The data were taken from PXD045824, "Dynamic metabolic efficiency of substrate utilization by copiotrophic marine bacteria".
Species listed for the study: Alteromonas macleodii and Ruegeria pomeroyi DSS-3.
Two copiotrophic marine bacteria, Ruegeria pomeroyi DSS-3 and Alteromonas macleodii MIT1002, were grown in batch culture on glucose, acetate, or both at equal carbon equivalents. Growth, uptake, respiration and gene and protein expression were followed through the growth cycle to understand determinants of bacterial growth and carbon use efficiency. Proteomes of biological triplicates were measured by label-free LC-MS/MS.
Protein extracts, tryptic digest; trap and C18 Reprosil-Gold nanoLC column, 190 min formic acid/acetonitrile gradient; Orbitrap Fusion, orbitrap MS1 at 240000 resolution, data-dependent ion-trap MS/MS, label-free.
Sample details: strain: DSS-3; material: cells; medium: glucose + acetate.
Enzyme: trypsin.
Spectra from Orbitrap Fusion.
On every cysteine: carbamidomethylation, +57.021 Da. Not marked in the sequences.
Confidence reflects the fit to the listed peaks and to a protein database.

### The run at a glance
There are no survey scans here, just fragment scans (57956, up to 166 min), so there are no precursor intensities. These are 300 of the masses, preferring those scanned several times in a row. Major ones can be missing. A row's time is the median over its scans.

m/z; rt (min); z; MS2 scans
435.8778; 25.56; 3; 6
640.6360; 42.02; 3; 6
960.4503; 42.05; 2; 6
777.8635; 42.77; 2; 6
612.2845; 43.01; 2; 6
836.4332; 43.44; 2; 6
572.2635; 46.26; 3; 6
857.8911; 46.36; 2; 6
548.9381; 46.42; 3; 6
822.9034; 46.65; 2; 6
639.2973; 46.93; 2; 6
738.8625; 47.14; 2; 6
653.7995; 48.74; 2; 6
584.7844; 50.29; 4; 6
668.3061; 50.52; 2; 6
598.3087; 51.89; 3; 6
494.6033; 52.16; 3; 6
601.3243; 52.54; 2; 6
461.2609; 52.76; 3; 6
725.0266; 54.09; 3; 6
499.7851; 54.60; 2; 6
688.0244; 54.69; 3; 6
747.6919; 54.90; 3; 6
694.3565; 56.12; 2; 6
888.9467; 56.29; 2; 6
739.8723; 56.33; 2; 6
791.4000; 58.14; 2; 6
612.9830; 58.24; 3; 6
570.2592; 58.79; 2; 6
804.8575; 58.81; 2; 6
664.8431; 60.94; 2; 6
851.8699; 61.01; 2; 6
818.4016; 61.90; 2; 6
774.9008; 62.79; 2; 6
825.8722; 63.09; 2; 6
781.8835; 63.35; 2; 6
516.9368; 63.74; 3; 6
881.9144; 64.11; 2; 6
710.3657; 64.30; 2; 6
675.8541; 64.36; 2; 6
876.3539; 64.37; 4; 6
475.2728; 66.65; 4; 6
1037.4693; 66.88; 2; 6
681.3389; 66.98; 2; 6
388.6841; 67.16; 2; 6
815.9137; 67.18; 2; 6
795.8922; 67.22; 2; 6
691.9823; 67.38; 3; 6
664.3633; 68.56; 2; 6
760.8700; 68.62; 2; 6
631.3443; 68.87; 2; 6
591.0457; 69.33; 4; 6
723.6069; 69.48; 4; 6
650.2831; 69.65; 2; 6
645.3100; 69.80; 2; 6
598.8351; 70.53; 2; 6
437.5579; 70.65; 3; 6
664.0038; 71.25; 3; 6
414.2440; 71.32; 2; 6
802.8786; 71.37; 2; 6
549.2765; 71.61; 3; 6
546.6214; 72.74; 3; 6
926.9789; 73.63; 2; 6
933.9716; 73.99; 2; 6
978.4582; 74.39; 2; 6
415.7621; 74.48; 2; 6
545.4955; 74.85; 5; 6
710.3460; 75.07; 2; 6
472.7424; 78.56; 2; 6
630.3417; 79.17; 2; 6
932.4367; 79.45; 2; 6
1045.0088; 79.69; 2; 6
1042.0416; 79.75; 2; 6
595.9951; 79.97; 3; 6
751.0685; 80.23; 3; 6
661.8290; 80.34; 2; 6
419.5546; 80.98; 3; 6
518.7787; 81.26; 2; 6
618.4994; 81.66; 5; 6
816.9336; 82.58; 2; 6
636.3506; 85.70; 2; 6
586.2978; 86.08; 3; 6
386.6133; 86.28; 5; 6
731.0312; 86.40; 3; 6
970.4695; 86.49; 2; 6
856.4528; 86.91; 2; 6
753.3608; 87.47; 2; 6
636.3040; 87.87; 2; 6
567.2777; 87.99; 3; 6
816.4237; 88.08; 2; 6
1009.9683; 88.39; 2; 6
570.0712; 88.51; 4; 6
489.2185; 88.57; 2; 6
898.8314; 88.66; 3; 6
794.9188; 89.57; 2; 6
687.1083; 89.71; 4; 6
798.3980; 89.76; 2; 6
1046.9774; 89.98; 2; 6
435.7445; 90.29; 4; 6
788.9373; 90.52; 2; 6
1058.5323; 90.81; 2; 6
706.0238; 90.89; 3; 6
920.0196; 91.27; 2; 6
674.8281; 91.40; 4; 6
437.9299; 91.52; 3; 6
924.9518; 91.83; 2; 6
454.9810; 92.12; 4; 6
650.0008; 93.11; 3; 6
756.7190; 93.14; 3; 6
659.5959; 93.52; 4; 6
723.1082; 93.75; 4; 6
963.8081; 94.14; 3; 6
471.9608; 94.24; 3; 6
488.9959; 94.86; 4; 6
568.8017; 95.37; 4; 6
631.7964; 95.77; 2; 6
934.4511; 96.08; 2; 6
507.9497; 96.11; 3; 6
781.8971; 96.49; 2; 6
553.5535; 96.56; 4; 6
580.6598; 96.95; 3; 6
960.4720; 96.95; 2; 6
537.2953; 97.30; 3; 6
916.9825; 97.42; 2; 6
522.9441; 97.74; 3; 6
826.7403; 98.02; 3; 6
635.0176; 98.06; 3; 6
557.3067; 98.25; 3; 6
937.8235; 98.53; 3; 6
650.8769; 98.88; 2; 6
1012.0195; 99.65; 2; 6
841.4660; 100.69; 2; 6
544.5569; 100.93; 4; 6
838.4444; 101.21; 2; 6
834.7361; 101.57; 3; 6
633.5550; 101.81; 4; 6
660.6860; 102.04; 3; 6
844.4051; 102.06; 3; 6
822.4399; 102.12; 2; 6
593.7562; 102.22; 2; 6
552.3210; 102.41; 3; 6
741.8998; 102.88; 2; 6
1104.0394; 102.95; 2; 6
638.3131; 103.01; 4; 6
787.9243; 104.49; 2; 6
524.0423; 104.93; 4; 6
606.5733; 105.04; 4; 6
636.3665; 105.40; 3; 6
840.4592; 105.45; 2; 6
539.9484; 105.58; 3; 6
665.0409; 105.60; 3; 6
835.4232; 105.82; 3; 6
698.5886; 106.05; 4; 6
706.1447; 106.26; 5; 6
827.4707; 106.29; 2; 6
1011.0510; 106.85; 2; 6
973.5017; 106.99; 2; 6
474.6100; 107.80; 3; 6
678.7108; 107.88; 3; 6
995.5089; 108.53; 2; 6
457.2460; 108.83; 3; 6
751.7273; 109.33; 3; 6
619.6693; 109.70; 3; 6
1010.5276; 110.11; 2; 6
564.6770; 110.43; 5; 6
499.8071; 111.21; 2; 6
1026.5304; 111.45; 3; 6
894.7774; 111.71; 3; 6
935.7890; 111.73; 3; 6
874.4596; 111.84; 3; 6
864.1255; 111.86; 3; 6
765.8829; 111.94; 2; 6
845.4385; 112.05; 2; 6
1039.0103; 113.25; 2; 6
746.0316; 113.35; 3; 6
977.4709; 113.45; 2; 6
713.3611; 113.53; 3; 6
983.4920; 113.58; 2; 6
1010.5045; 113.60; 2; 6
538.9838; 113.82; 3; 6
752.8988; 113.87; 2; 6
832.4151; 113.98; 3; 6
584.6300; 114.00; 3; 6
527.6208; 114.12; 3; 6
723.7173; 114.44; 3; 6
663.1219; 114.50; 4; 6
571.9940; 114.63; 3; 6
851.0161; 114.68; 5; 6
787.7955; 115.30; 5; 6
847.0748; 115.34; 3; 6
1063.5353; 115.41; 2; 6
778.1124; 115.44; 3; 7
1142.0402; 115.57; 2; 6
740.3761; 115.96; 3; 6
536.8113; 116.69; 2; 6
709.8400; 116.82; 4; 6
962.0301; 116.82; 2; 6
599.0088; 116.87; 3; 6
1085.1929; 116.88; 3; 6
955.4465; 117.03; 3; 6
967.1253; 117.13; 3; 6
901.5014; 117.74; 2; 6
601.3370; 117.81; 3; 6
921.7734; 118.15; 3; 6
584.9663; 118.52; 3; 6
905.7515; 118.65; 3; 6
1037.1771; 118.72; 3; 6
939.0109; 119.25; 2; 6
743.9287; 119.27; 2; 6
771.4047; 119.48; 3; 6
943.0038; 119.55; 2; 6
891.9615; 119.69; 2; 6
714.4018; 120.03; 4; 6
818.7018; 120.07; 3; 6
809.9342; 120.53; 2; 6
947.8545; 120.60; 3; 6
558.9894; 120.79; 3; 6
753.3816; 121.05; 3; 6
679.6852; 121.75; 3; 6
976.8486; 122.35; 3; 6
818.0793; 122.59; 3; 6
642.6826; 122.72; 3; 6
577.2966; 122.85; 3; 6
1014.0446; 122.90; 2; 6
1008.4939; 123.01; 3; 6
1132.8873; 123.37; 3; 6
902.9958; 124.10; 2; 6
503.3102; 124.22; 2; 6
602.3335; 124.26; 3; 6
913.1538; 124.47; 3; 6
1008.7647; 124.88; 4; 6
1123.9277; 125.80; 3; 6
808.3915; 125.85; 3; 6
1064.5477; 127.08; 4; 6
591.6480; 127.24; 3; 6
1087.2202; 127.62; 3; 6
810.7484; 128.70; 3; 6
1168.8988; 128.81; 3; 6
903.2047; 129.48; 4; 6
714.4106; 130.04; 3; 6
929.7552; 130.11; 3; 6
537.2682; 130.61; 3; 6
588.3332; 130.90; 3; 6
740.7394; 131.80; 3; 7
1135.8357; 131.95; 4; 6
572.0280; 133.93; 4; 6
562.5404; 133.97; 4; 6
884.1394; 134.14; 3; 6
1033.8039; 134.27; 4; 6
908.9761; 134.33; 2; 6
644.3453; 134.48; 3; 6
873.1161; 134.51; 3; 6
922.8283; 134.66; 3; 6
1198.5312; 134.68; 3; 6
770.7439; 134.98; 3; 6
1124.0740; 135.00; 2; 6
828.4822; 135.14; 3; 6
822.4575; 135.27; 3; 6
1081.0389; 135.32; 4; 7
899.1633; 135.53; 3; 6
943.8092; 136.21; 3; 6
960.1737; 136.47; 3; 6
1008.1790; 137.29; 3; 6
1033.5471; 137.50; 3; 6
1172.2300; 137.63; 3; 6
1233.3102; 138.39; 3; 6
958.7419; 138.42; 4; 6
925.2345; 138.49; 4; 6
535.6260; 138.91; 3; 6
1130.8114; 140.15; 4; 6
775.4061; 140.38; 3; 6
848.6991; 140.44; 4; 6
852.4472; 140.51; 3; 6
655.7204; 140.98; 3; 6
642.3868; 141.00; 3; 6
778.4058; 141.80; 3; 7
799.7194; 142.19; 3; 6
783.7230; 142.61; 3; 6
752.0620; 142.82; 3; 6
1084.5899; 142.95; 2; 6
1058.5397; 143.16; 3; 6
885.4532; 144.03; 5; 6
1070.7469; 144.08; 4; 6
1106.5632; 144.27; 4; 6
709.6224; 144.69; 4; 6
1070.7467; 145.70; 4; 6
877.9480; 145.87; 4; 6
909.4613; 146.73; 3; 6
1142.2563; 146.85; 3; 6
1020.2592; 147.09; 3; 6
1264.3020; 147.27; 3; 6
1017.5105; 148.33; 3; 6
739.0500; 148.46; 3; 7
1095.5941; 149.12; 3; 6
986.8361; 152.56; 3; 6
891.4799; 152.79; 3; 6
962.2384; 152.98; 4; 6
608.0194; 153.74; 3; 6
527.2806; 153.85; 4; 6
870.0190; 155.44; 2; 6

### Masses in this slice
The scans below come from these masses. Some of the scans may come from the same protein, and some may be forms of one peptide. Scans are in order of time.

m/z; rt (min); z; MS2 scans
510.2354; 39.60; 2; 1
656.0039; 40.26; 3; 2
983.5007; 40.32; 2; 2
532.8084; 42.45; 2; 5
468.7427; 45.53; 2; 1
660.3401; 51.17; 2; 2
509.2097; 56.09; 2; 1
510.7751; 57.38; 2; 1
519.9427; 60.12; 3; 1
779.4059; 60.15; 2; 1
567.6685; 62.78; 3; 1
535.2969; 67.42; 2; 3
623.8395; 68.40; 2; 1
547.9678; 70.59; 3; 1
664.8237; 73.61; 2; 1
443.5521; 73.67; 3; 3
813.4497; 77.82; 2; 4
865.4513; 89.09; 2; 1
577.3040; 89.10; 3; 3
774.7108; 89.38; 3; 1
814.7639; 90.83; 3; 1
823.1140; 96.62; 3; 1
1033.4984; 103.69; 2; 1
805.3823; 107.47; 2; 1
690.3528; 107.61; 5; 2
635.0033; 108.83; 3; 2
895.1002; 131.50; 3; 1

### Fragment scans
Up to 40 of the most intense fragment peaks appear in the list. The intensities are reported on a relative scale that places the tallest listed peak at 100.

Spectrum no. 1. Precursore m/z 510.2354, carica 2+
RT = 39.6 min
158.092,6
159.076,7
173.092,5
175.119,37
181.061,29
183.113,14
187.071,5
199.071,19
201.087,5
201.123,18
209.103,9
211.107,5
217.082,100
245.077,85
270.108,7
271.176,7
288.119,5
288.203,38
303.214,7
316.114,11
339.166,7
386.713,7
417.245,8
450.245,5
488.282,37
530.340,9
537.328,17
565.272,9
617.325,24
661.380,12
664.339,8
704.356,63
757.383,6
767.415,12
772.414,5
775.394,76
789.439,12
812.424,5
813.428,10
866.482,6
Assigned peaks:
* 158.092 = y1-NH3
* 159.076 = internal-AS
* 173.092 = internal-EA-CO
* 175.119 = y1
* 201.087 = internal-EA
* 217.082 = a2
* 245.077 = b2
* 271.176 = y2-NH3
* 288.119 = a3
* 288.203 = y2
* 316.114 = b3
* 417.245 = y3
* 488.282 = y4
* 617.325 = y5
* 704.356 = y6
* 757.383 = y7-H2O
* 775.394 = y7
What it could be:
- DEASEAEIR, 0.99
From: Helix-hairpin-helix DNA-binding motif class 1 domain-containing protein (SPO2326, Q5LR06)
Likely also present: AHGIDAVVTEPHKR, charge 3, m/z 510.61; its peaks: b2 209.103, y2 303.214, y4 537.328, b6 565.272, b7 664.339, y6 767.415, y7 866.482

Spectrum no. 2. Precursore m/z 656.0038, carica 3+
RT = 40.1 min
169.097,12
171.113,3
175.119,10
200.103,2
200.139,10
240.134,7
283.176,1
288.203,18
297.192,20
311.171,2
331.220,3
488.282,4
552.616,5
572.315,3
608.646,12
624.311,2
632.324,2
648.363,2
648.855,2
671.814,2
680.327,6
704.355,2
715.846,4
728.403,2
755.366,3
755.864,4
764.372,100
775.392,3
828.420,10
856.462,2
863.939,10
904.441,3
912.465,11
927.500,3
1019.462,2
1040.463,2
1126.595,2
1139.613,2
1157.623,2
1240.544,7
Against scan 1, this peptide measures about 946.53 Da heavier. Recurring here: scan 1's y1, y2, y4, y6 and y7.
Assigned peaks:
* 169.097 = internal-AP
* 175.119 = y1
* 200.139 = internal-AK
* 240.134 = b3
* 283.176 = a4
* 288.203 = y2
* 297.192 = internal-PAK
* 311.171 = b4
* 488.282 = y4
* 608.646 = y17³⁺
* 624.311 = internal-PAPSRD
* 632.324 = y18³⁺
* 671.814 = y12-NH3²⁺
* 680.327 = y12²⁺
* 704.355 = y6
* 715.846 = y13²⁺
* 755.366 = y14-H2O²⁺
* 755.864 = y14-NH3²⁺
* 764.372 = y14²⁺
* 775.392 = y7
* 828.420 = y15²⁺
* 863.939 = y16²⁺
* 904.441 = y8
* 912.465 = y17²⁺
* 1019.462 = y9
What it could be:
- AAPAKPAPSRDEASEAEIR, 0.99
From: Helix-hairpin-helix DNA-binding motif class 1 domain-containing protein (SPO2326, Q5LR06)

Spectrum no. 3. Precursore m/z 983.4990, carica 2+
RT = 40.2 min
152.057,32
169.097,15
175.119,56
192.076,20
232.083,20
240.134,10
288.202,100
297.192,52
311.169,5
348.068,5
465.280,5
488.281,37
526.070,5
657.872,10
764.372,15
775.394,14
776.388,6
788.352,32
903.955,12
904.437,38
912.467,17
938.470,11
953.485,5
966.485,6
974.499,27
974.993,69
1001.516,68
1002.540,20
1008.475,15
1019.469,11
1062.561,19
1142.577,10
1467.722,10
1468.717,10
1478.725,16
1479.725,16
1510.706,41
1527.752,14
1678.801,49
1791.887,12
The same neutral mass as scan 2, in a different charge state and at about the same time. Shared peaks include that scan's y1, y2, y4, y7, y8, y9, y14²⁺ and y17²⁺.
Assigned peaks:
* 169.097 = internal-AP
* 175.119 = y1
* 240.134 = b3
* 288.202 = y2
* 297.192 = internal-PAK
* 311.169 = b4
* 465.280 = internal-PAKPA
* 488.281 = y4
* 764.372 = y14²⁺
* 775.394 = y7
* 903.955 = y17-NH3²⁺
* 904.437 = y8
* 912.467 = y17²⁺
* 974.499 = prec-H2O²⁺
* 974.993 = prec-NH3²⁺
* 1019.469 = y9
* 1062.561 = b11
* 1478.725 = b15
* 1479.725 = b15 13C
* 1510.706 = y14-NH3
* 1527.752 = y14
* 1678.801 = b17
* 1791.887 = b18
What it could be:
- AAPAKPAPSRDEASEAEIR, 0.99
From: Helix-hairpin-helix DNA-binding motif class 1 domain-containing protein (SPO2326, Q5LR06)

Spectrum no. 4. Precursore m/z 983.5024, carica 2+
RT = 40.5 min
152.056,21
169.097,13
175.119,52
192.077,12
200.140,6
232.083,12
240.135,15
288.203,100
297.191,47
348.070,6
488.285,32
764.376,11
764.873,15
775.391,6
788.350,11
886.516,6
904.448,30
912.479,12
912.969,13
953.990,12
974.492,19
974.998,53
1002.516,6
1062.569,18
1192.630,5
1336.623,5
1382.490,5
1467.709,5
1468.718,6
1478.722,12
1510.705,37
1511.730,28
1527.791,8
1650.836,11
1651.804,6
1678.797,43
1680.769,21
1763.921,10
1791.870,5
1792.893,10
The same neutral mass as scan 2, at another charge and at about the same time. Shared peaks include that scan's b3, y1, y2, y4, y7, y8, y14²⁺ and y17²⁺.
Assigned peaks:
* 169.097 = internal-AP
* 175.119 = y1
* 200.140 = internal-AK
* 240.135 = b3
* 288.203 = y2
* 297.191 = internal-PAK
* 488.285 = y4
* 764.376 = y14²⁺
* 764.873 = y14²⁺ 13C
* 775.391 = y7
* 904.448 = y8
* 912.479 = y17²⁺
* 974.492 = prec-H2O²⁺
* 974.998 = prec-NH3²⁺
* 1062.569 = b11
* 1478.722 = b15
* 1510.705 = y14-NH3
* 1678.797 = b17
* 1791.870 = b18
What it could be:
- AAPAKPAPSRDEASEAEIR, 0.90
From: Helix-hairpin-helix DNA-binding motif class 1 domain-containing protein (SPO2326, Q5LR06)

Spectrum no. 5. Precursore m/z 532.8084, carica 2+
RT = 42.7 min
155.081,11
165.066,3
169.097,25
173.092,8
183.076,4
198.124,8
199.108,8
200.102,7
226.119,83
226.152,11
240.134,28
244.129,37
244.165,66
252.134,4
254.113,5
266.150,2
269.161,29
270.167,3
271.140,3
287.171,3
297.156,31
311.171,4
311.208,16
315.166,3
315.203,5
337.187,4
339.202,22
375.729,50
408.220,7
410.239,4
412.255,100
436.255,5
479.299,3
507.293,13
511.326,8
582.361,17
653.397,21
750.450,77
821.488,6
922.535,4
Assigned peaks:
* 155.081 = internal-AT-H2O
* 169.097 = internal-AP
* 173.092 = internal-AT
* 226.119 = b3-H2O
* 240.134 = internal-APA
* 244.129 = b3
* 244.165 = y2
* 266.150 = internal-PAP
* 287.171 = a4
* 297.156 = b4-H2O
* 311.171 = internal-APAA
* 315.166 = b4
* 315.203 = y3
* 339.202 = internal-PAAV
* 375.729 = y8²⁺
* 412.255 = y4
* 436.255 = internal-PAAVP
* 507.293 = internal-PAAVPA
* 511.326 = y5
* 582.361 = y6
* 653.397 = y7
* 750.450 = y8
* 821.488 = y9
* 922.535 = y10
What it could be:
- AATAPAAVPAPK, 0.99
From: Helix-hairpin-helix DNA-binding motif class 1 domain-containing protein (SPO2326, Q5LR06)

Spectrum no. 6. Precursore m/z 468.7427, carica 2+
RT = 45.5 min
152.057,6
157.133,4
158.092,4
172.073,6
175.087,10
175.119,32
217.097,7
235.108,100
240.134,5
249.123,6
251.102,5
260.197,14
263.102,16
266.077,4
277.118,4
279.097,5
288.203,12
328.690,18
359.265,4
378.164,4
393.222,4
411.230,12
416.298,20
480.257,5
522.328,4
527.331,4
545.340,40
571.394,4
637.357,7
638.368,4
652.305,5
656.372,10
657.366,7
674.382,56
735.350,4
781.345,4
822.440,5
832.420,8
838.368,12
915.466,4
Assigned peaks:
* 158.092 = y1-NH3
* 175.119 = y1
* 235.108 = a2
* 249.123 = internal-FE-CO
* 263.102 = b2
* 277.118 = internal-FE
* 288.203 = y2
* 328.690 = y5-H2O²⁺
* 411.230 = y6²⁺
* 416.298 = y3
* 527.331 = y4-H2O
* 545.340 = y4
* 656.372 = y5-H2O
* 674.382 = y5
What it could be:
- DFEEKIR, 0.99
From: Helix-hairpin-helix DNA-binding motif class 1 domain-containing protein (SPO2326, Q5LR06)

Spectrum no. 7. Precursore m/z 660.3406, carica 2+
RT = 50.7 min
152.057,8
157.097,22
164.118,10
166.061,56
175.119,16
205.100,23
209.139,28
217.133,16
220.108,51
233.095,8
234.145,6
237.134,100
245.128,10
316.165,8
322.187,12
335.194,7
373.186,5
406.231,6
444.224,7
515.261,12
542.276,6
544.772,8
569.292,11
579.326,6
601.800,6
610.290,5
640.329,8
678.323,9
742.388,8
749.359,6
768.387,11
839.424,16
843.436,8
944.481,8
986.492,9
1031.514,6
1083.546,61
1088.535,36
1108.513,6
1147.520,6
Assigned peaks:
* 209.139 = a2
* 217.133 = internal-PF-CO
* 234.145 = y2
* 237.134 = b2
* 245.128 = internal-PF
* 316.165 = internal-PFA
* 335.194 = y3
* 373.186 = internal-PFAG
* 406.231 = y4
* 444.224 = internal-PFAGA
* 515.261 = internal-PFAGAA
* 542.276 = y11²⁺
* 569.292 = y5
* 601.800 = y12-H2O²⁺
* 640.329 = y6
* 768.387 = y8
* 839.424 = y9
* 986.492 = y10
* 1083.546 = y11
What it could be:
- VHPFAGAAYATSK, 0.99
From: Oxidoreductase, short chain dehydrogenase/reductase family (SPO0527, Q5LW16)
Likely also present: TMGSTTYKEFR, charge 2, m/z 660.82; its peaks: y1 175.119, b2 233.095, y2 322.187, y4 579.326, y5 742.388, y6 843.436, y7 944.481, y8 1031.514, y9 1088.535

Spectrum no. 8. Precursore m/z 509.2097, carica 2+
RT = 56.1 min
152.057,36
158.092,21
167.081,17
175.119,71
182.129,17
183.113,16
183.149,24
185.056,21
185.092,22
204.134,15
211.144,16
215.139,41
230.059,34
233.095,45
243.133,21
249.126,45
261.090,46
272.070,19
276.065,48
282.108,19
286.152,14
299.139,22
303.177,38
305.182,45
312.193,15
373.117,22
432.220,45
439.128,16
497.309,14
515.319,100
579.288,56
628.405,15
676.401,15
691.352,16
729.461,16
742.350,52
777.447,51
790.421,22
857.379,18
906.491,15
Assigned peaks:
* 158.092 = y1-NH3
* 175.119 = y1
* 276.065 = b2
* 286.152 = y3-NH3
* 303.177 = y3
* 432.220 = y4
* 439.128 = b3
* 579.288 = y5
* 742.350 = y6
* 857.379 = y7
What it could be:
- CDYFEAGR, 0.99
From: Oligopeptide/dipeptide ABC transporter, ATP-binding protein (SPO1656, Q5LSW0)

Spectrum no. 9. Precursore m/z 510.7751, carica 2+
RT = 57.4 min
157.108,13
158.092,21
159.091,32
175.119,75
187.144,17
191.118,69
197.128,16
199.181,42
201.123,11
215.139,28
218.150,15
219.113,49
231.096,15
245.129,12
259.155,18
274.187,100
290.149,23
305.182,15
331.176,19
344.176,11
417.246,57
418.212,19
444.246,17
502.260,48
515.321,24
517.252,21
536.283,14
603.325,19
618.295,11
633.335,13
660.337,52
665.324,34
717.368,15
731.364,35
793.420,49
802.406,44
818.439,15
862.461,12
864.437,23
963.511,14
Assigned peaks:
* 157.108 = y1-H2O
* 158.092 = y1-NH3
* 159.091 = immonium W
* 175.119 = y1
* 344.176 = y2-NH3
* 502.260 = prec-NH3²⁺
* 603.325 = b5
* 618.295 = y5
* 717.368 = y6
* 864.437 = y7
What it could be:
- RFVAEGWR, 0.90
From: Oxidoreductase, short chain dehydrogenase/reductase family (SPO0527, Q5LW16)

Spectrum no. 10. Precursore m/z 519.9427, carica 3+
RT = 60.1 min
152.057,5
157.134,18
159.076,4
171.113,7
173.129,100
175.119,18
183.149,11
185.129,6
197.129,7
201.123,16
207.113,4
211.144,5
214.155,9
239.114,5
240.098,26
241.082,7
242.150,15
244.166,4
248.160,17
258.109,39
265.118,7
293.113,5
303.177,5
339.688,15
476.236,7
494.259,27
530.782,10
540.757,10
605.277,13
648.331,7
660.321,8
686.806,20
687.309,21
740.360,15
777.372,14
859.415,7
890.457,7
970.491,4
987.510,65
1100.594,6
Assigned peaks:
* 173.129 = a2
* 183.149 = internal-IP-CO
* 201.123 = b2
* 211.144 = internal-IP
* 214.155 = internal-QI-CO
* 240.098 = internal-EQ-H2O
* 242.150 = internal-QI
* 248.160 = y2
* 258.109 = internal-EQ
* 494.259 = y8²⁺
* 648.331 = y5
* 740.360 = internal-PIEERD
* 777.372 = y6
* 890.457 = y7
* 970.491 = y8-NH3
* 987.510 = y8
* 1100.594 = y9
What it could be:
- SIEQIPIEERDTK, 0.99
From: Oligopeptide/dipeptide ABC transporter, ATP-binding protein (SPO1656, Q5LSW0)

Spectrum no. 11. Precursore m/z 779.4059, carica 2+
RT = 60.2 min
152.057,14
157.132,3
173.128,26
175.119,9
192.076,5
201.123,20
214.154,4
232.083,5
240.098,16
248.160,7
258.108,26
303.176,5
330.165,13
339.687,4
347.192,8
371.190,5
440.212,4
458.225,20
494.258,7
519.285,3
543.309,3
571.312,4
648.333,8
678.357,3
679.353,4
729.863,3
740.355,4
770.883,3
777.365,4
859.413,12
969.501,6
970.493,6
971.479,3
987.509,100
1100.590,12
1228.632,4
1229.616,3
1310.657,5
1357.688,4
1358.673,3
Same neutral mass as scan 10, in a different charge state and at about the same time. The peaks in common include that scan's b2, y2, y5, y6, y8, y8²⁺ and y9.
Assigned peaks:
* 173.128 = a2
* 201.123 = b2
* 240.098 = internal-EQ-H2O
* 248.160 = y2
* 258.108 = internal-EQ
* 330.165 = b3
* 371.190 = internal-IEQ
* 440.212 = b4-H2O
* 458.225 = b4
* 494.258 = y8²⁺
* 519.285 = y4
* 543.309 = a5
* 571.312 = b5
* 648.333 = y5
* 679.353 = y11²⁺
* 740.355 = internal-PIEERD
* 777.365 = y6
* 969.501 = y8-H2O
* 970.493 = y8-NH3
* 987.509 = y8
* 1100.590 = y9
* 1310.657 = b11
* 1357.688 = y11
What it could be:
- SIEQIPIEERDTK, 0.99
From: Oligopeptide/dipeptide ABC transporter, ATP-binding protein (SPO1656, Q5LSW0)

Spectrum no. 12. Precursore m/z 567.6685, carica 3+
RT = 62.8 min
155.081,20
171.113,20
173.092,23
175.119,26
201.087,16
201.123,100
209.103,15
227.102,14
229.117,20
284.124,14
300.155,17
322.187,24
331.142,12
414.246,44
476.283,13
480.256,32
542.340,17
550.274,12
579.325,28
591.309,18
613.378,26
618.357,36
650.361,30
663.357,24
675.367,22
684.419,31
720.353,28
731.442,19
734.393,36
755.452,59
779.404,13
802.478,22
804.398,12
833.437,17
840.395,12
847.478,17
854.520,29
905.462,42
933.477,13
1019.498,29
Assigned peaks:
* 175.119 = y1
* 322.187 = b3
* 414.246 = y4
* 542.340 = y5
* 613.378 = y6
* 663.357 = b7
* 684.419 = y7
* 734.393 = b8
* 755.452 = y8
* 847.478 = b9
* 854.520 = y9
What it could be:
- AIHAAAQALVAAAKPAAR, 0.99
From: Helix-hairpin-helix DNA-binding motif class 1 domain-containing protein (SPO2326, Q5LR06)

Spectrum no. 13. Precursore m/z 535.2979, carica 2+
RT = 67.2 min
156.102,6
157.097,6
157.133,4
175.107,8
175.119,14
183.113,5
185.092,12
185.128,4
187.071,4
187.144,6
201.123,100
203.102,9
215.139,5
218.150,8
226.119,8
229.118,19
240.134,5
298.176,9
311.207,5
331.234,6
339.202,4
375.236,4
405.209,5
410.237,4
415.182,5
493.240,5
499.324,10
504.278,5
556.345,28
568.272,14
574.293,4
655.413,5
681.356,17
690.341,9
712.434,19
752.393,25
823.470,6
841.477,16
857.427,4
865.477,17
Assigned peaks:
* 157.097 = internal-GV
* 157.133 = internal-AL-CO
* 185.128 = internal-AL
* 187.071 = internal-EG
* 201.123 = a2
* 218.150 = y2
* 226.119 = internal-GPA
* 229.118 = b2
* 331.234 = y3
* 339.202 = internal-GPAL
* 415.182 = b4
* 499.324 = y5
* 556.345 = y6
* 655.413 = y7
* 712.434 = y8
* 823.470 = y9-H2O
* 841.477 = y9
What it could be:
- DIEGVGPALAK, 0.99
From: Helix-hairpin-helix DNA-binding motif class 1 domain-containing protein (SPO2326, Q5LR06)
Likely also present: TTLALYTER, charge 2, m/z 534.29; its peaks: y1 175.119, b2 203.102, y3 405.209, y4 568.272, y5 681.356, y6 752.393, y7 865.477

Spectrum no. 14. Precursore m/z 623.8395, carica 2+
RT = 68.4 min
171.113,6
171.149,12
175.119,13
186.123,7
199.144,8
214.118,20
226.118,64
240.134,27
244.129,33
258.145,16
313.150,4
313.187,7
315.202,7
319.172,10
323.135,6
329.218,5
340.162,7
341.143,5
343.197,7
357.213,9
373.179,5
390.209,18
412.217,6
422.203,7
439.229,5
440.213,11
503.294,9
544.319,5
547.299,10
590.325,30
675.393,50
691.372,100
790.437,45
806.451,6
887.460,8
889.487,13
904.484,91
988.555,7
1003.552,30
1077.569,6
Assigned peaks:
* 171.149 = internal-VV-CO
* 175.119 = y1
* 186.123 = internal-VN-CO
* 199.144 = internal-VV
* 214.118 = internal-VN
* 226.118 = b3-H2O
* 244.129 = b3
* 313.187 = internal-VVN
* 315.202 = a4
* 319.172 = y3
* 343.197 = b4
* 373.179 = y4-NH3
* 390.209 = y4
* 439.229 = b5-H2O
* 440.213 = b5-NH3
* 503.294 = y5
* 590.325 = y6
* 691.372 = y7
* 790.437 = y8
* 887.460 = y9-NH3
* 904.484 = y9
* 1003.552 = y10
What it could be:
- GSVVNVTSIAGSR, 0.99
From: Oxidoreductase, short chain dehydrogenase/reductase family (SPO0527, Q5LW16)
Likely also present: ASVVVDPFGARK, charge 2, m/z 623.35; its peaks: b3 258.145, b4 357.213, y6 675.393, y8 889.487, y9 988.555

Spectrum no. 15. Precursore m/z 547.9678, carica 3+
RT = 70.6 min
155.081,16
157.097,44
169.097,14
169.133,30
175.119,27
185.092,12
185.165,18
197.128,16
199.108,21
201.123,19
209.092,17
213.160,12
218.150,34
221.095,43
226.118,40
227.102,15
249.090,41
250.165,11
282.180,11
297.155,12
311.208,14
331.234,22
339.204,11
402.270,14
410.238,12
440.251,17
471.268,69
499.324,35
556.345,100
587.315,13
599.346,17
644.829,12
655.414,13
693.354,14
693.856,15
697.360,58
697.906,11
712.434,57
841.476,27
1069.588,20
Compared with scan 13, the neutral mass is about 572.30 Da heavier. Shared peaks include that scan's y2, y3, y5, y6, y7, y8 and y9.
Assigned peaks:
* 155.081 = internal-GP
* 157.097 = internal-GV
* 169.097 = internal-PA
* 169.133 = internal-PV-CO
* 185.092 = b2-CH4SO
* 197.128 = internal-PV
* 199.108 = internal-TP
* 201.123 = y2-NH3
* 218.150 = y2
* 221.095 = a2
* 226.118 = internal-GPA
* 249.090 = b2
* 250.165 = y5²⁺
* 282.180 = internal-PAL
* 331.234 = y3
* 339.204 = internal-GPAL
* 402.270 = y4
* 440.251 = internal-PVKD
* 499.324 = y5
* 556.345 = y6
* 599.346 = y12²⁺
* 655.414 = y7
* 712.434 = y8
* 841.476 = y9
* 1069.588 = y11
What it could be:
- M(+15.99)TPVKDIEGVGPALAK, 0.99
From: Helix-hairpin-helix DNA-binding motif class 1 domain-containing protein (SPO2326, Q5LR06)

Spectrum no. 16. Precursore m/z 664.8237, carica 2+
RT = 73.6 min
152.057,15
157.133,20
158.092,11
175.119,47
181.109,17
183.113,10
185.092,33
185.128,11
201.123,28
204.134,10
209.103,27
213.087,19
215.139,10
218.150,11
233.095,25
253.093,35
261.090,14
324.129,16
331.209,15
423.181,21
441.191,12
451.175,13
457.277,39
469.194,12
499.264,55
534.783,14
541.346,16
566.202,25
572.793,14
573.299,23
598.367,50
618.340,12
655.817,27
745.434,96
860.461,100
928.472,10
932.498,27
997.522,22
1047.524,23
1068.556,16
Assigned peaks:
* 158.092 = y1-NH3
* 175.119 = y1
* 181.109 = internal-AH-CO
* 209.103 = internal-AH
* 233.095 = a2
* 253.093 = internal-HD
* 261.090 = b2
* 324.129 = internal-AHD
* 331.209 = y3
* 451.175 = b4-H2O
* 499.264 = y9²⁺
* 534.783 = y10²⁺
* 541.346 = y5
* 566.202 = b5-H2O
* 598.367 = y6
* 655.817 = prec-H2O²⁺
* 745.434 = y7
* 860.461 = y8
* 997.522 = y9
* 1068.556 = y10
What it could be:
- EMAHDFGPLGVR, 0.99
From: Oxidoreductase, short chain dehydrogenase/reductase family (SPO0527, Q5LW16)

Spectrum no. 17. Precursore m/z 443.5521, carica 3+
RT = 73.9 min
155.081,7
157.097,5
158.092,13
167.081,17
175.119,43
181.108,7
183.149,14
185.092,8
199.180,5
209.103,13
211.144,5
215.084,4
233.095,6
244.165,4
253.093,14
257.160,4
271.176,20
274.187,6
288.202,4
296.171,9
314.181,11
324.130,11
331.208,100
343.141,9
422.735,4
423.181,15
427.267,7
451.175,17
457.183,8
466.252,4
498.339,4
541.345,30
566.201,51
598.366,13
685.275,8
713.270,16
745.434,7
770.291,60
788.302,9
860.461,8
The same neutral mass as scan 16, at another charge and at about the same time. Recurring here: scan 16's y1, y3, y5, y6, y7 and y8.
Assigned peaks:
* 155.081 = internal-GP
* 157.097 = internal-GV
* 158.092 = y1-NH3
* 175.119 = y1
* 181.108 = internal-AH-CO
* 183.149 = internal-PL-CO
* 209.103 = internal-AH
* 211.144 = internal-PL
* 233.095 = a2
* 253.093 = internal-HD
* 257.160 = y2-NH3
* 271.176 = y5²⁺
* 274.187 = y2
* 314.181 = y3-NH3
* 324.130 = internal-AHD
* 331.208 = y3
* 427.267 = y4-NH3
* 451.175 = b4-H2O
* 457.183 = internal-HDFG
* 541.345 = y5
* 566.201 = b5-H2O
* 598.366 = y6
* 713.270 = b6-H2O
* 745.434 = y7
* 770.291 = b7-H2O
* 788.302 = b7
* 860.461 = y8
What it could be:
- EMAHDFGPLGVR, 0.99
From: Oxidoreductase, short chain dehydrogenase/reductase family (SPO0527, Q5LW16)

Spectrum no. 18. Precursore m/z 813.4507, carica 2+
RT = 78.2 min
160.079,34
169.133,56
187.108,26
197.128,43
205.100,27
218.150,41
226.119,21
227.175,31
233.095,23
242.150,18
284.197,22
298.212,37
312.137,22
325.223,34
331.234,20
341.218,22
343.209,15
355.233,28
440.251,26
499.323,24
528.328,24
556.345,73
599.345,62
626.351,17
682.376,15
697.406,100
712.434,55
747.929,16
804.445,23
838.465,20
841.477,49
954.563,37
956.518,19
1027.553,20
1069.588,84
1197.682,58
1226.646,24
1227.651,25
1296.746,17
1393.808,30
Compared with scan 15, this peptide measures about 15.99 Da lighter. The peaks in common include that scan's y2, y3, y5, y6, y8, y9, y11 and y12²⁺. Moved by the same mass: scan 15's b2 to 233.095.
Assigned peaks:
* 169.133 = internal-PV-CO
* 197.128 = internal-PV
* 205.100 = a2
* 218.150 = y2
* 226.119 = internal-GPA
* 233.095 = b2
* 312.137 = b3-H2O
* 325.223 = internal-PVK
* 331.234 = y3
* 440.251 = internal-PVKD
* 499.323 = y5
* 556.345 = y6
* 599.345 = y12²⁺
* 682.376 = internal-PVKDIE
* 697.406 = y14²⁺
* 712.434 = y8
* 747.929 = y15²⁺
* 804.445 = prec-H2O²⁺
* 841.477 = y9
* 954.563 = y10
* 1069.588 = y11
* 1197.682 = y12
* 1296.746 = y13
* 1393.808 = y14
What it could be:
- MTPVKDIEGVGPALAK, 0.99
From: Helix-hairpin-helix DNA-binding motif class 1 domain-containing protein (SPO2326, Q5LR06)

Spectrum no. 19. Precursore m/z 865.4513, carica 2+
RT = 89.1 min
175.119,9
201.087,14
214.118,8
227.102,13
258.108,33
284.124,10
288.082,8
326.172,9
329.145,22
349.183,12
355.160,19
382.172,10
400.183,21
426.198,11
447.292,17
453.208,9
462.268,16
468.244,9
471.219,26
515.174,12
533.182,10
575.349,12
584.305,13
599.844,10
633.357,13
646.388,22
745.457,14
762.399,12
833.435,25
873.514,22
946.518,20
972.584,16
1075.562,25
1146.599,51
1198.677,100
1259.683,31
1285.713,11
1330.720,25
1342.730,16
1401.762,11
Assigned peaks:
* 201.087 = internal-EA
* 214.118 = internal-AAA
* 258.108 = b3
* 329.145 = b4
* 382.172 = b5-H2O
* 400.183 = b5
* 447.292 = y4
* 453.208 = b6-H2O
* 471.219 = b6
* 584.305 = b7
* 633.357 = y6
* 762.399 = y7
* 833.435 = y8
* 946.518 = y9
* 1075.562 = y10
* 1146.599 = y11
* 1259.683 = y12
* 1330.720 = y13
* 1401.762 = y14
What it could be:
- AGEAAALAELAEADAKTK, 0.99
From: Helix-hairpin-helix DNA-binding motif class 1 domain-containing protein (SPO2326, Q5LR06)
Likely also present: DGDTGSPEVQVAILSSR, charge 2, m/z 865.93; its peaks: y1 175.119, b3 288.082, y3 349.183, y4 462.268, b6 533.182, y5 575.349, y6 646.388, y7 745.457, y8 873.514, y9 972.584, y11 1198.677, y12 1285.713, y13 1342.730

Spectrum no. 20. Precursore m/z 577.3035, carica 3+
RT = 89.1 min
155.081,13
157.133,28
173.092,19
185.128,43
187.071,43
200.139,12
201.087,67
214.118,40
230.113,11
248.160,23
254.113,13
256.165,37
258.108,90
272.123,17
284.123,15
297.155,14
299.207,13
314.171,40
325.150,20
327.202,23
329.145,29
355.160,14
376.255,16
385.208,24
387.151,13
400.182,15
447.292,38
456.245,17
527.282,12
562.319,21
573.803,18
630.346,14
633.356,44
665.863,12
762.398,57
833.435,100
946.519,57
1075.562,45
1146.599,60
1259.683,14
Same neutral mass as scan 19, in a different charge state and at about the same time. The peaks in common include that scan's y4, y6, y7, y8, y9, y10, y11 and y12.
Assigned peaks:
* 157.133 = internal-AL-CO
* 173.092 = internal-EA-CO
* 185.128 = internal-AL
* 187.071 = internal-GE
* 200.139 = internal-AK
* 201.087 = internal-EA
* 214.118 = internal-AAA
* 230.113 = a3
* 248.160 = y2
* 254.113 = internal-EAA-H2O
* 256.165 = internal-AAL
* 258.108 = b3
* 272.123 = internal-EAA
* 314.171 = internal-LAE
* 327.202 = internal-AAAL
* 329.145 = b4
* 376.255 = y3
* 385.208 = internal-ALAE
* 387.151 = internal-AEAD
* 400.182 = b5
* 447.292 = y4
* 562.319 = y5
* 573.803 = y11²⁺
* 630.346 = y12²⁺
* 633.356 = y6
* 665.863 = y13²⁺
* 762.398 = y7
* 833.435 = y8
* 946.519 = y9
* 1075.562 = y10
* 1146.599 = y11
* 1259.683 = y12
What it could be:
- AGEAAALAELAEADAKTK, 0.99
From: Helix-hairpin-helix DNA-binding motif class 1 domain-containing protein (SPO2326, Q5LR06)

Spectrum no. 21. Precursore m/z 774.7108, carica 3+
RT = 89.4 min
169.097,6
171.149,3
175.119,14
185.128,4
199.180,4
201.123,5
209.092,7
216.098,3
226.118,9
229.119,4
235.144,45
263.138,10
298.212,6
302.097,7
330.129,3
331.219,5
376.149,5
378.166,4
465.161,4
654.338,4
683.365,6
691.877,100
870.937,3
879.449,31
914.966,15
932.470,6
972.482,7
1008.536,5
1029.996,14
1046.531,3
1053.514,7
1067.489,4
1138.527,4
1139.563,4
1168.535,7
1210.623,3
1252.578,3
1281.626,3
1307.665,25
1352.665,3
Assigned peaks:
* 169.097 = internal-AP
* 175.119 = y1
* 201.123 = internal-SI
* 216.098 = internal-QS
* 226.118 = internal-PQ
* 235.144 = a2
* 263.138 = b2
* 302.097 = internal-DDA
* 330.129 = internal-VDD
* 331.219 = y2
* 376.149 = internal-PYD
* 378.166 = b3
* 683.365 = y11-NH3²⁺
* 691.877 = y11²⁺
* 870.937 = y14-NH3²⁺
* 879.449 = y14²⁺
* 914.966 = y15²⁺
* 972.482 = y16²⁺
* 1029.996 = y17²⁺
What it could be:
- YVDDAPYDPQQSIQQLERR isolated at M+1, 0.90
From: Oligopeptide ABC transporter, permease protein (SPO0558, Q5LVY6)

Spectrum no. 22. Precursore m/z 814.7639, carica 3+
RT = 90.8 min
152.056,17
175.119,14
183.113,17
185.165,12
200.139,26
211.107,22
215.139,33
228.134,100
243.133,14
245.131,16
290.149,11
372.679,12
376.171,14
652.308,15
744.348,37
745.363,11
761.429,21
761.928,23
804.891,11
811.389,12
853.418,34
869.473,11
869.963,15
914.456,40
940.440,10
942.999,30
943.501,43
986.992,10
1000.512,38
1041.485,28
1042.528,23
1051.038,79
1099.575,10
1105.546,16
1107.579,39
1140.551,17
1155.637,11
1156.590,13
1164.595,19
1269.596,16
Assigned peaks: no ion series assigned
What it could be: no reliable match

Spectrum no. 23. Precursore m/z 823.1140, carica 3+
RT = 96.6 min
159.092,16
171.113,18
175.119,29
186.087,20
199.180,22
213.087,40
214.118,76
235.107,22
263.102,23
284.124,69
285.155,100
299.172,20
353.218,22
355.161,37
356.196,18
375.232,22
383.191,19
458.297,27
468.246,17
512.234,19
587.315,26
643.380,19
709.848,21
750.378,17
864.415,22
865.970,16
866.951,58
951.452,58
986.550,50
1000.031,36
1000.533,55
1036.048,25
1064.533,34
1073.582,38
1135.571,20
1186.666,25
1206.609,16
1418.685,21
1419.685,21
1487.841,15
Assigned peaks:
* 214.118 = b2
* 284.124 = internal-PGE
* 285.155 = b3
* 299.172 = internal-NAI
* 353.218 = internal-AIAP
* 355.161 = internal-APGE
* 383.191 = internal-PGEV
* 512.234 = internal-PGEVE
* 986.550 = y9
* 1000.031 = y19²⁺
* 1000.533 = y19²⁺ 13C
* 1064.533 = b11-NH3
* 1073.582 = y10
* 1186.666 = y11
* 1487.841 = y14
What it could be:
- VNAIAPGEVETSILSPGTDKIVEK, 0.90
From: Oxidoreductase, short chain dehydrogenase/reductase family (SPO0527, Q5LW16)
Likely also present: LLPDAALSNYPDLSR, charge 2, m/z 822.93; its peaks: y1 175.119, y3 375.232, y5 587.315, y6 750.378, y7 864.415, y8 951.452, y10 1135.571, y11 1206.609, y13 1418.685

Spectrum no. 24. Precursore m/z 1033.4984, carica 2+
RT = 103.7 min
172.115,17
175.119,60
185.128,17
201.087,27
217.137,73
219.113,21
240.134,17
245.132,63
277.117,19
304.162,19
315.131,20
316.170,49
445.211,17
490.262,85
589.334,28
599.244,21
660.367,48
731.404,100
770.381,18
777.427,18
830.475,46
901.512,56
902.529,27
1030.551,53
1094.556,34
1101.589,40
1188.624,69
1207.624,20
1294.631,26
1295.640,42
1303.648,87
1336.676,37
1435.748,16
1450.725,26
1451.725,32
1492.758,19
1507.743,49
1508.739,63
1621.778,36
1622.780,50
Assigned peaks:
* 175.119 = y1
* 185.128 = internal-LA
* 201.087 = internal-AE
* 217.137 = a2
* 245.132 = b2
* 304.162 = y2
* 315.131 = internal-AEN
* 316.170 = b3
* 445.211 = b4
* 490.262 = y4
* 589.334 = y5
* 599.244 = b6-NH3
* 660.367 = y6
* 731.404 = y7
* 830.475 = y8
* 901.512 = y9
* 1030.551 = y10
* 1101.589 = y11
* 1188.624 = y12
* 1303.648 = y13
* 1450.725 = y14
* 1451.725 = y14 13C
* 1507.743 = y15
* 1508.739 = y15 13C
* 1621.778 = y16
* 1622.780 = y16 13C
What it could be:
- MLAENGFDSAEAVAAVSVER, 0.99
From: Helix-hairpin-helix DNA-binding motif class 1 domain-containing protein (SPO2326, Q5LR06)

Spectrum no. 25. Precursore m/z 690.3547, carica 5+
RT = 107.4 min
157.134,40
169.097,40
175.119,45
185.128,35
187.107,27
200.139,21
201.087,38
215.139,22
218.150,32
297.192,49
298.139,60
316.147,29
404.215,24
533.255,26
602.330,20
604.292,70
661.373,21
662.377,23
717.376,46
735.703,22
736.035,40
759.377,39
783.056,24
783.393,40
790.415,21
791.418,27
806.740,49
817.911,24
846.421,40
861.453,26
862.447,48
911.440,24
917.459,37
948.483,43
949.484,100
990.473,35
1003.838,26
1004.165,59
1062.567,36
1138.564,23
Assigned peaks:
* 200.139 = y2-H2O
* 218.150 = y2
* 297.192 = internal-PAK
* 316.147 = y3-NH3
* 404.215 = y4
* 533.255 = y5
* 604.292 = y6
* 717.376 = y7
* 735.703 = b22³⁺
* 736.035 = b22³⁺ 13C
* 759.377 = b23³⁺
* 783.056 = b24³⁺
* 783.393 = b24³⁺ 13C
* 806.740 = b25³⁺
* 846.421 = y8
* 917.459 = y9
* 1003.838 = y30³⁺
* 1004.165 = y30³⁺ 13C
* 1062.567 = b11
* 1138.564 = b23²⁺
What it could be:
- AAPAKPAPSRDEASEAEIRAGEAAALAELAEADAK, 0.90
From: Helix-hairpin-helix DNA-binding motif class 1 domain-containing protein (SPO2326, Q5LR06)

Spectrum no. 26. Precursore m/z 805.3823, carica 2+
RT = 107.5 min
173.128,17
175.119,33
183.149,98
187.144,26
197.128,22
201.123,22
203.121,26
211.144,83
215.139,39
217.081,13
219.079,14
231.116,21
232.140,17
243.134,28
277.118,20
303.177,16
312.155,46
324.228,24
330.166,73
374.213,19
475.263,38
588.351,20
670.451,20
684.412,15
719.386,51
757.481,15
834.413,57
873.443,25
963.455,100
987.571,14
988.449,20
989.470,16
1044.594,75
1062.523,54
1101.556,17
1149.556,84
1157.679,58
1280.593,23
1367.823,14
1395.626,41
Assigned peaks:
* 175.119 = y1
* 187.144 = a2
* 197.128 = b2-H2O
* 215.139 = b2
* 217.081 = internal-TD
* 219.079 = internal-MS
* 232.140 = y2
* 303.177 = y3
* 312.155 = b3-H2O
* 330.166 = b3
* 374.213 = y4
* 475.263 = y5
* 588.351 = y6
* 719.386 = y7
* 834.413 = y8
* 963.455 = y9
* 1062.523 = y10
* 1149.556 = y11
* 1280.593 = y12
* 1395.626 = y13
What it could be:
- LTDMSVEDMITAAGR, 0.99
From: Thiolase family protein (SPO1013, Q5LUP0)
Likely also present: IEPIIGTESPLLTVK, charge 2, m/z 805.47; its peaks: b2 243.134, y6 670.451, y7 757.481, y9 987.571, y10 1044.594, y11 1157.679

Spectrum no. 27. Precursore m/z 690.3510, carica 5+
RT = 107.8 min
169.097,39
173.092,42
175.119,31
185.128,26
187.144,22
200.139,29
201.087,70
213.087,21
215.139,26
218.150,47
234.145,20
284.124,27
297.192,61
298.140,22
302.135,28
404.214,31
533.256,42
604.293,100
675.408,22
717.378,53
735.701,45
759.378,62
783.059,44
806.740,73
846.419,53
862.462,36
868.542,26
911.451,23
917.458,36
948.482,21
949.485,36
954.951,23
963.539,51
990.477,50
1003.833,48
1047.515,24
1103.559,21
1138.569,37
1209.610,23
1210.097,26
Same precursor as scan 25 and at about the same time. Recurring here: scan 25's y2, y4, y5, y6, y7, y8, y9 and y30³⁺.
Assigned peaks:
* 169.097 = internal-AP
* 173.092 = internal-EA-CO
* 185.128 = internal-AL
* 200.139 = y2-H2O
* 201.087 = internal-EA
* 218.150 = y2
* 297.192 = internal-PAK
* 404.214 = y4
* 533.256 = y5
* 604.293 = y6
* 717.378 = y7
* 735.701 = b22³⁺
* 759.378 = b23³⁺
* 783.059 = b24³⁺
* 806.740 = b25³⁺
* 846.419 = y8
* 917.458 = y9
* 1003.833 = y30³⁺
* 1138.569 = b23²⁺
* 1209.610 = b25²⁺
What it could be:
- AAPAKPAPSRDEASEAEIRAGEAAALAELAEADAK, 0.90
From: Helix-hairpin-helix DNA-binding motif class 1 domain-containing protein (SPO2326, Q5LR06)

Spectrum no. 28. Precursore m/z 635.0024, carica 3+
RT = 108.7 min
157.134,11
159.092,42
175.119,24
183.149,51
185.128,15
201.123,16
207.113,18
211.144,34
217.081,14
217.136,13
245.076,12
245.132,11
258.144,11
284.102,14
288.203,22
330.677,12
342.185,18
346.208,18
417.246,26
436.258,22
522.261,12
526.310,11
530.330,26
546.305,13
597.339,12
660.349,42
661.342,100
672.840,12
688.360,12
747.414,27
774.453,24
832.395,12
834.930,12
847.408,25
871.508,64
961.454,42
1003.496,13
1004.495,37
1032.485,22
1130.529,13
Assigned peaks:
* 157.134 = internal-LA-CO
* 159.092 = immonium W
* 183.149 = internal-PI-CO
* 185.128 = internal-LA
* 211.144 = internal-PI
* 217.136 = internal-IM-CO
* 245.132 = internal-IM
* 258.144 = y2-NH3
* 342.185 = internal-PIM
* 346.208 = y3
* 417.246 = y4
* 436.258 = y8²⁺
* 526.310 = internal-PIMLA
* 530.330 = y5
* 546.305 = b4
* 774.453 = y7
* 847.408 = b6
* 871.508 = y8
* 961.454 = b7
* 1004.495 = a8
* 1032.485 = b8
What it could be:
- FREIDWNAPIMLAAQK, 0.99
From: Oligopeptide/dipeptide ABC transporter, ATP-binding protein (SPO1656, Q5LSW0)

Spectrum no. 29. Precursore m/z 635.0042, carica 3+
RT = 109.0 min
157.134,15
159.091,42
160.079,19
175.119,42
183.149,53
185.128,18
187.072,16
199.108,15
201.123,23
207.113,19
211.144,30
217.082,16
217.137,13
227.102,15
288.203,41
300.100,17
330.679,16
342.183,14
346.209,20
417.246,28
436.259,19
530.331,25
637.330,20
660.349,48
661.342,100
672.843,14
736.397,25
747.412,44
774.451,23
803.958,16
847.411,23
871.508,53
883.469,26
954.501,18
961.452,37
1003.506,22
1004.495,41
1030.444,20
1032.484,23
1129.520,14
The same precursor as scan 28 and at about the same time. The peaks in common include that scan's b7, b8, y3, y4, y5, y7, y8 and y8²⁺.
Assigned peaks:
* 159.091 = immonium W
* 342.183 = internal-PIM
* 346.209 = y3
* 417.246 = y4
* 436.259 = y8²⁺
* 530.331 = y5
* 774.451 = y7
* 847.411 = b6
* 871.508 = y8
* 961.452 = b7
* 1004.495 = a8
* 1032.484 = b8
What it could be:
- FREIDWNAPIMLAAQK, 0.99
From: Oligopeptide/dipeptide ABC transporter, ATP-binding protein (SPO1656, Q5LSW0)

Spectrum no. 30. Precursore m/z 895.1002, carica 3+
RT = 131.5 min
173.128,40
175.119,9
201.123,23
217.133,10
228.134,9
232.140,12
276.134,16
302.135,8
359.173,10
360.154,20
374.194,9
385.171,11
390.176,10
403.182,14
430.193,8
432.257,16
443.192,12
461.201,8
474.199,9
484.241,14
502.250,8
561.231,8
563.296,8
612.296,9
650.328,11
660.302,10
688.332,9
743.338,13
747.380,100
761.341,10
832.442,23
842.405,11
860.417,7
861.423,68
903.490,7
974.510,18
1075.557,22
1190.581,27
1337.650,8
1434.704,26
Assigned peaks:
* 173.128 = a2
* 175.119 = y1
* 201.123 = b2
* 228.134 = internal-VQ
* 232.140 = y2
* 276.134 = internal-FQ
* 302.135 = internal-VSD
* 359.173 = internal-VQM
* 360.154 = internal-PFD
* 374.194 = y7²⁺
* 385.171 = b4-H2O
* 390.176 = internal-FQN
* 403.182 = b4
* 430.193 = internal-SDVQ
* 432.257 = y4
* 461.201 = internal-PFDT
* 474.199 = internal-DVQM
* 484.241 = b5-H2O
* 502.250 = b5
* 563.296 = y5
* 612.296 = b6-H2O
* 650.328 = y6
* 688.332 = internal-PFDTLN
* 743.338 = b7-H2O
* 747.380 = y7
* 761.341 = b7
* 842.405 = b8-H2O
* 860.417 = b8
* 861.423 = y8
* 974.510 = y9
* 1075.557 = y10
* 1190.581 = y11
* 1337.650 = y12
* 1434.704 = y13
What it could be:
- TVSDVQMVFQNPFDTLNPSMTVGR, 0.99
From: Oligopeptide/dipeptide ABC transporter, ATP-binding protein (SPO1656, Q5LSW0)

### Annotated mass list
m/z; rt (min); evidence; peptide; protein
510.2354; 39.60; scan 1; DEASEAEIR; Helix-hairpin-helix DNA-binding motif class 1 domain-containing protein (Q5LR06)
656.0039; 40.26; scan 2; AAPAKPAPSRDEASEAEIR; Helix-hairpin-helix DNA-binding motif class 1 domain-containing protein (Q5LR06)
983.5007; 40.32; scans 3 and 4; AAPAKPAPSRDEASEAEIR; Helix-hairpin-helix DNA-binding motif class 1 domain-containing protein (Q5LR06)
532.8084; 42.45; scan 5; AATAPAAVPAPK; Helix-hairpin-helix DNA-binding motif class 1 domain-containing protein (Q5LR06)
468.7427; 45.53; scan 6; DFEEKIR; Helix-hairpin-helix DNA-binding motif class 1 domain-containing protein (Q5LR06)
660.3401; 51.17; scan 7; VHPFAGAAYATSK; Oxidoreductase, short chain dehydrogenase/reductase family (Q5LW16)
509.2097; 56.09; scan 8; CDYFEAGR; Oligopeptide/dipeptide ABC transporter, ATP-binding protein (Q5LSW0)
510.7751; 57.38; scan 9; RFVAEGWR; Oxidoreductase, short chain dehydrogenase/reductase family (Q5LW16)
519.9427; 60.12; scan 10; SIEQIPIEERDTK; Oligopeptide/dipeptide ABC transporter, ATP-binding protein (Q5LSW0)
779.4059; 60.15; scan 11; SIEQIPIEERDTK; Oligopeptide/dipeptide ABC transporter, ATP-binding protein (Q5LSW0)
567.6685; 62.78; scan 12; AIHAAAQALVAAAKPAAR; Helix-hairpin-helix DNA-binding motif class 1 domain-containing protein (Q5LR06)
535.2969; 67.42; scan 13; DIEGVGPALAK; Helix-hairpin-helix DNA-binding motif class 1 domain-containing protein (Q5LR06)
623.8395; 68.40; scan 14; GSVVNVTSIAGSR; Oxidoreductase, short chain dehydrogenase/reductase family (Q5LW16)
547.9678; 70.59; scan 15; M(+15.99)TPVKDIEGVGPALAK; Helix-hairpin-helix DNA-binding motif class 1 domain-containing protein (Q5LR06)
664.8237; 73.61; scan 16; EMAHDFGPLGVR; Oxidoreductase, short chain dehydrogenase/reductase family (Q5LW16)
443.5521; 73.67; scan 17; EMAHDFGPLGVR; Oxidoreductase, short chain dehydrogenase/reductase family (Q5LW16)
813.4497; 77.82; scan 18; MTPVKDIEGVGPALAK; Helix-hairpin-helix DNA-binding motif class 1 domain-containing protein (Q5LR06)
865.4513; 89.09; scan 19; AGEAAALAELAEADAKTK; Helix-hairpin-helix DNA-binding motif class 1 domain-containing protein (Q5LR06)
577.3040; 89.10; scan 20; AGEAAALAELAEADAKTK; Helix-hairpin-helix DNA-binding motif class 1 domain-containing protein (Q5LR06)
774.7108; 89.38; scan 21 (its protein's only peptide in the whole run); YVDDAPYDPQQSIQQLERR isolated at M+1; Oligopeptide ABC transporter, permease protein (Q5LVY6) (rests on one peptide)
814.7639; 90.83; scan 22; no label; -
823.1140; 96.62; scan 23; VNAIAPGEVETSILSPGTDKIVEK; Oxidoreductase, short chain dehydrogenase/reductase family (Q5LW16)
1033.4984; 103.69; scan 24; MLAENGFDSAEAVAAVSVER; Helix-hairpin-helix DNA-binding motif class 1 domain-containing protein (Q5LR06)
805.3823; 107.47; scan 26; LTDMSVEDMITAAGR; Thiolase family protein (Q5LUP0)
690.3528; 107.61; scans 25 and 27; AAPAKPAPSRDEASEAEIRAGEAAALAELAEADAK; Helix-hairpin-helix DNA-binding motif class 1 domain-containing protein (Q5LR06)
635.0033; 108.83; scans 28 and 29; FREIDWNAPIMLAAQK; Oligopeptide/dipeptide ABC transporter, ATP-binding protein (Q5LSW0)
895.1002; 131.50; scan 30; TVSDVQMVFQNPFDTLNPSMTVGR; Oligopeptide/dipeptide ABC transporter, ATP-binding protein (Q5LSW0)

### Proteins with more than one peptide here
- Scans 1, 2, 3, 4, 5, 6, 12, 13, 15, 18, 19, 20, 24, 25 and 27: 10 peptides of Helix-hairpin-helix DNA-binding motif class 1 domain-containing protein (SPO2326, Q5LR06). These scans cover residues 1-36, 50-67, 105-153 and 171-177 of its 206 residues.
- Scans 7, 9, 14, 16, 17 and 23: 5 peptides of Oxidoreductase, short chain dehydrogenase/reductase family (SPO0527, Q5LW16). These scans cover residues 35-42, 146-171 and 180-215 of its 255 residues.
- Scans 8, 10, 11, 28, 29 and 30: 4 peptides of Oligopeptide/dipeptide ABC transporter, ATP-binding protein (SPO1656, Q5LSW0). These scans cover residues 344-351, 375-390 and 475-511 of its 739 residues.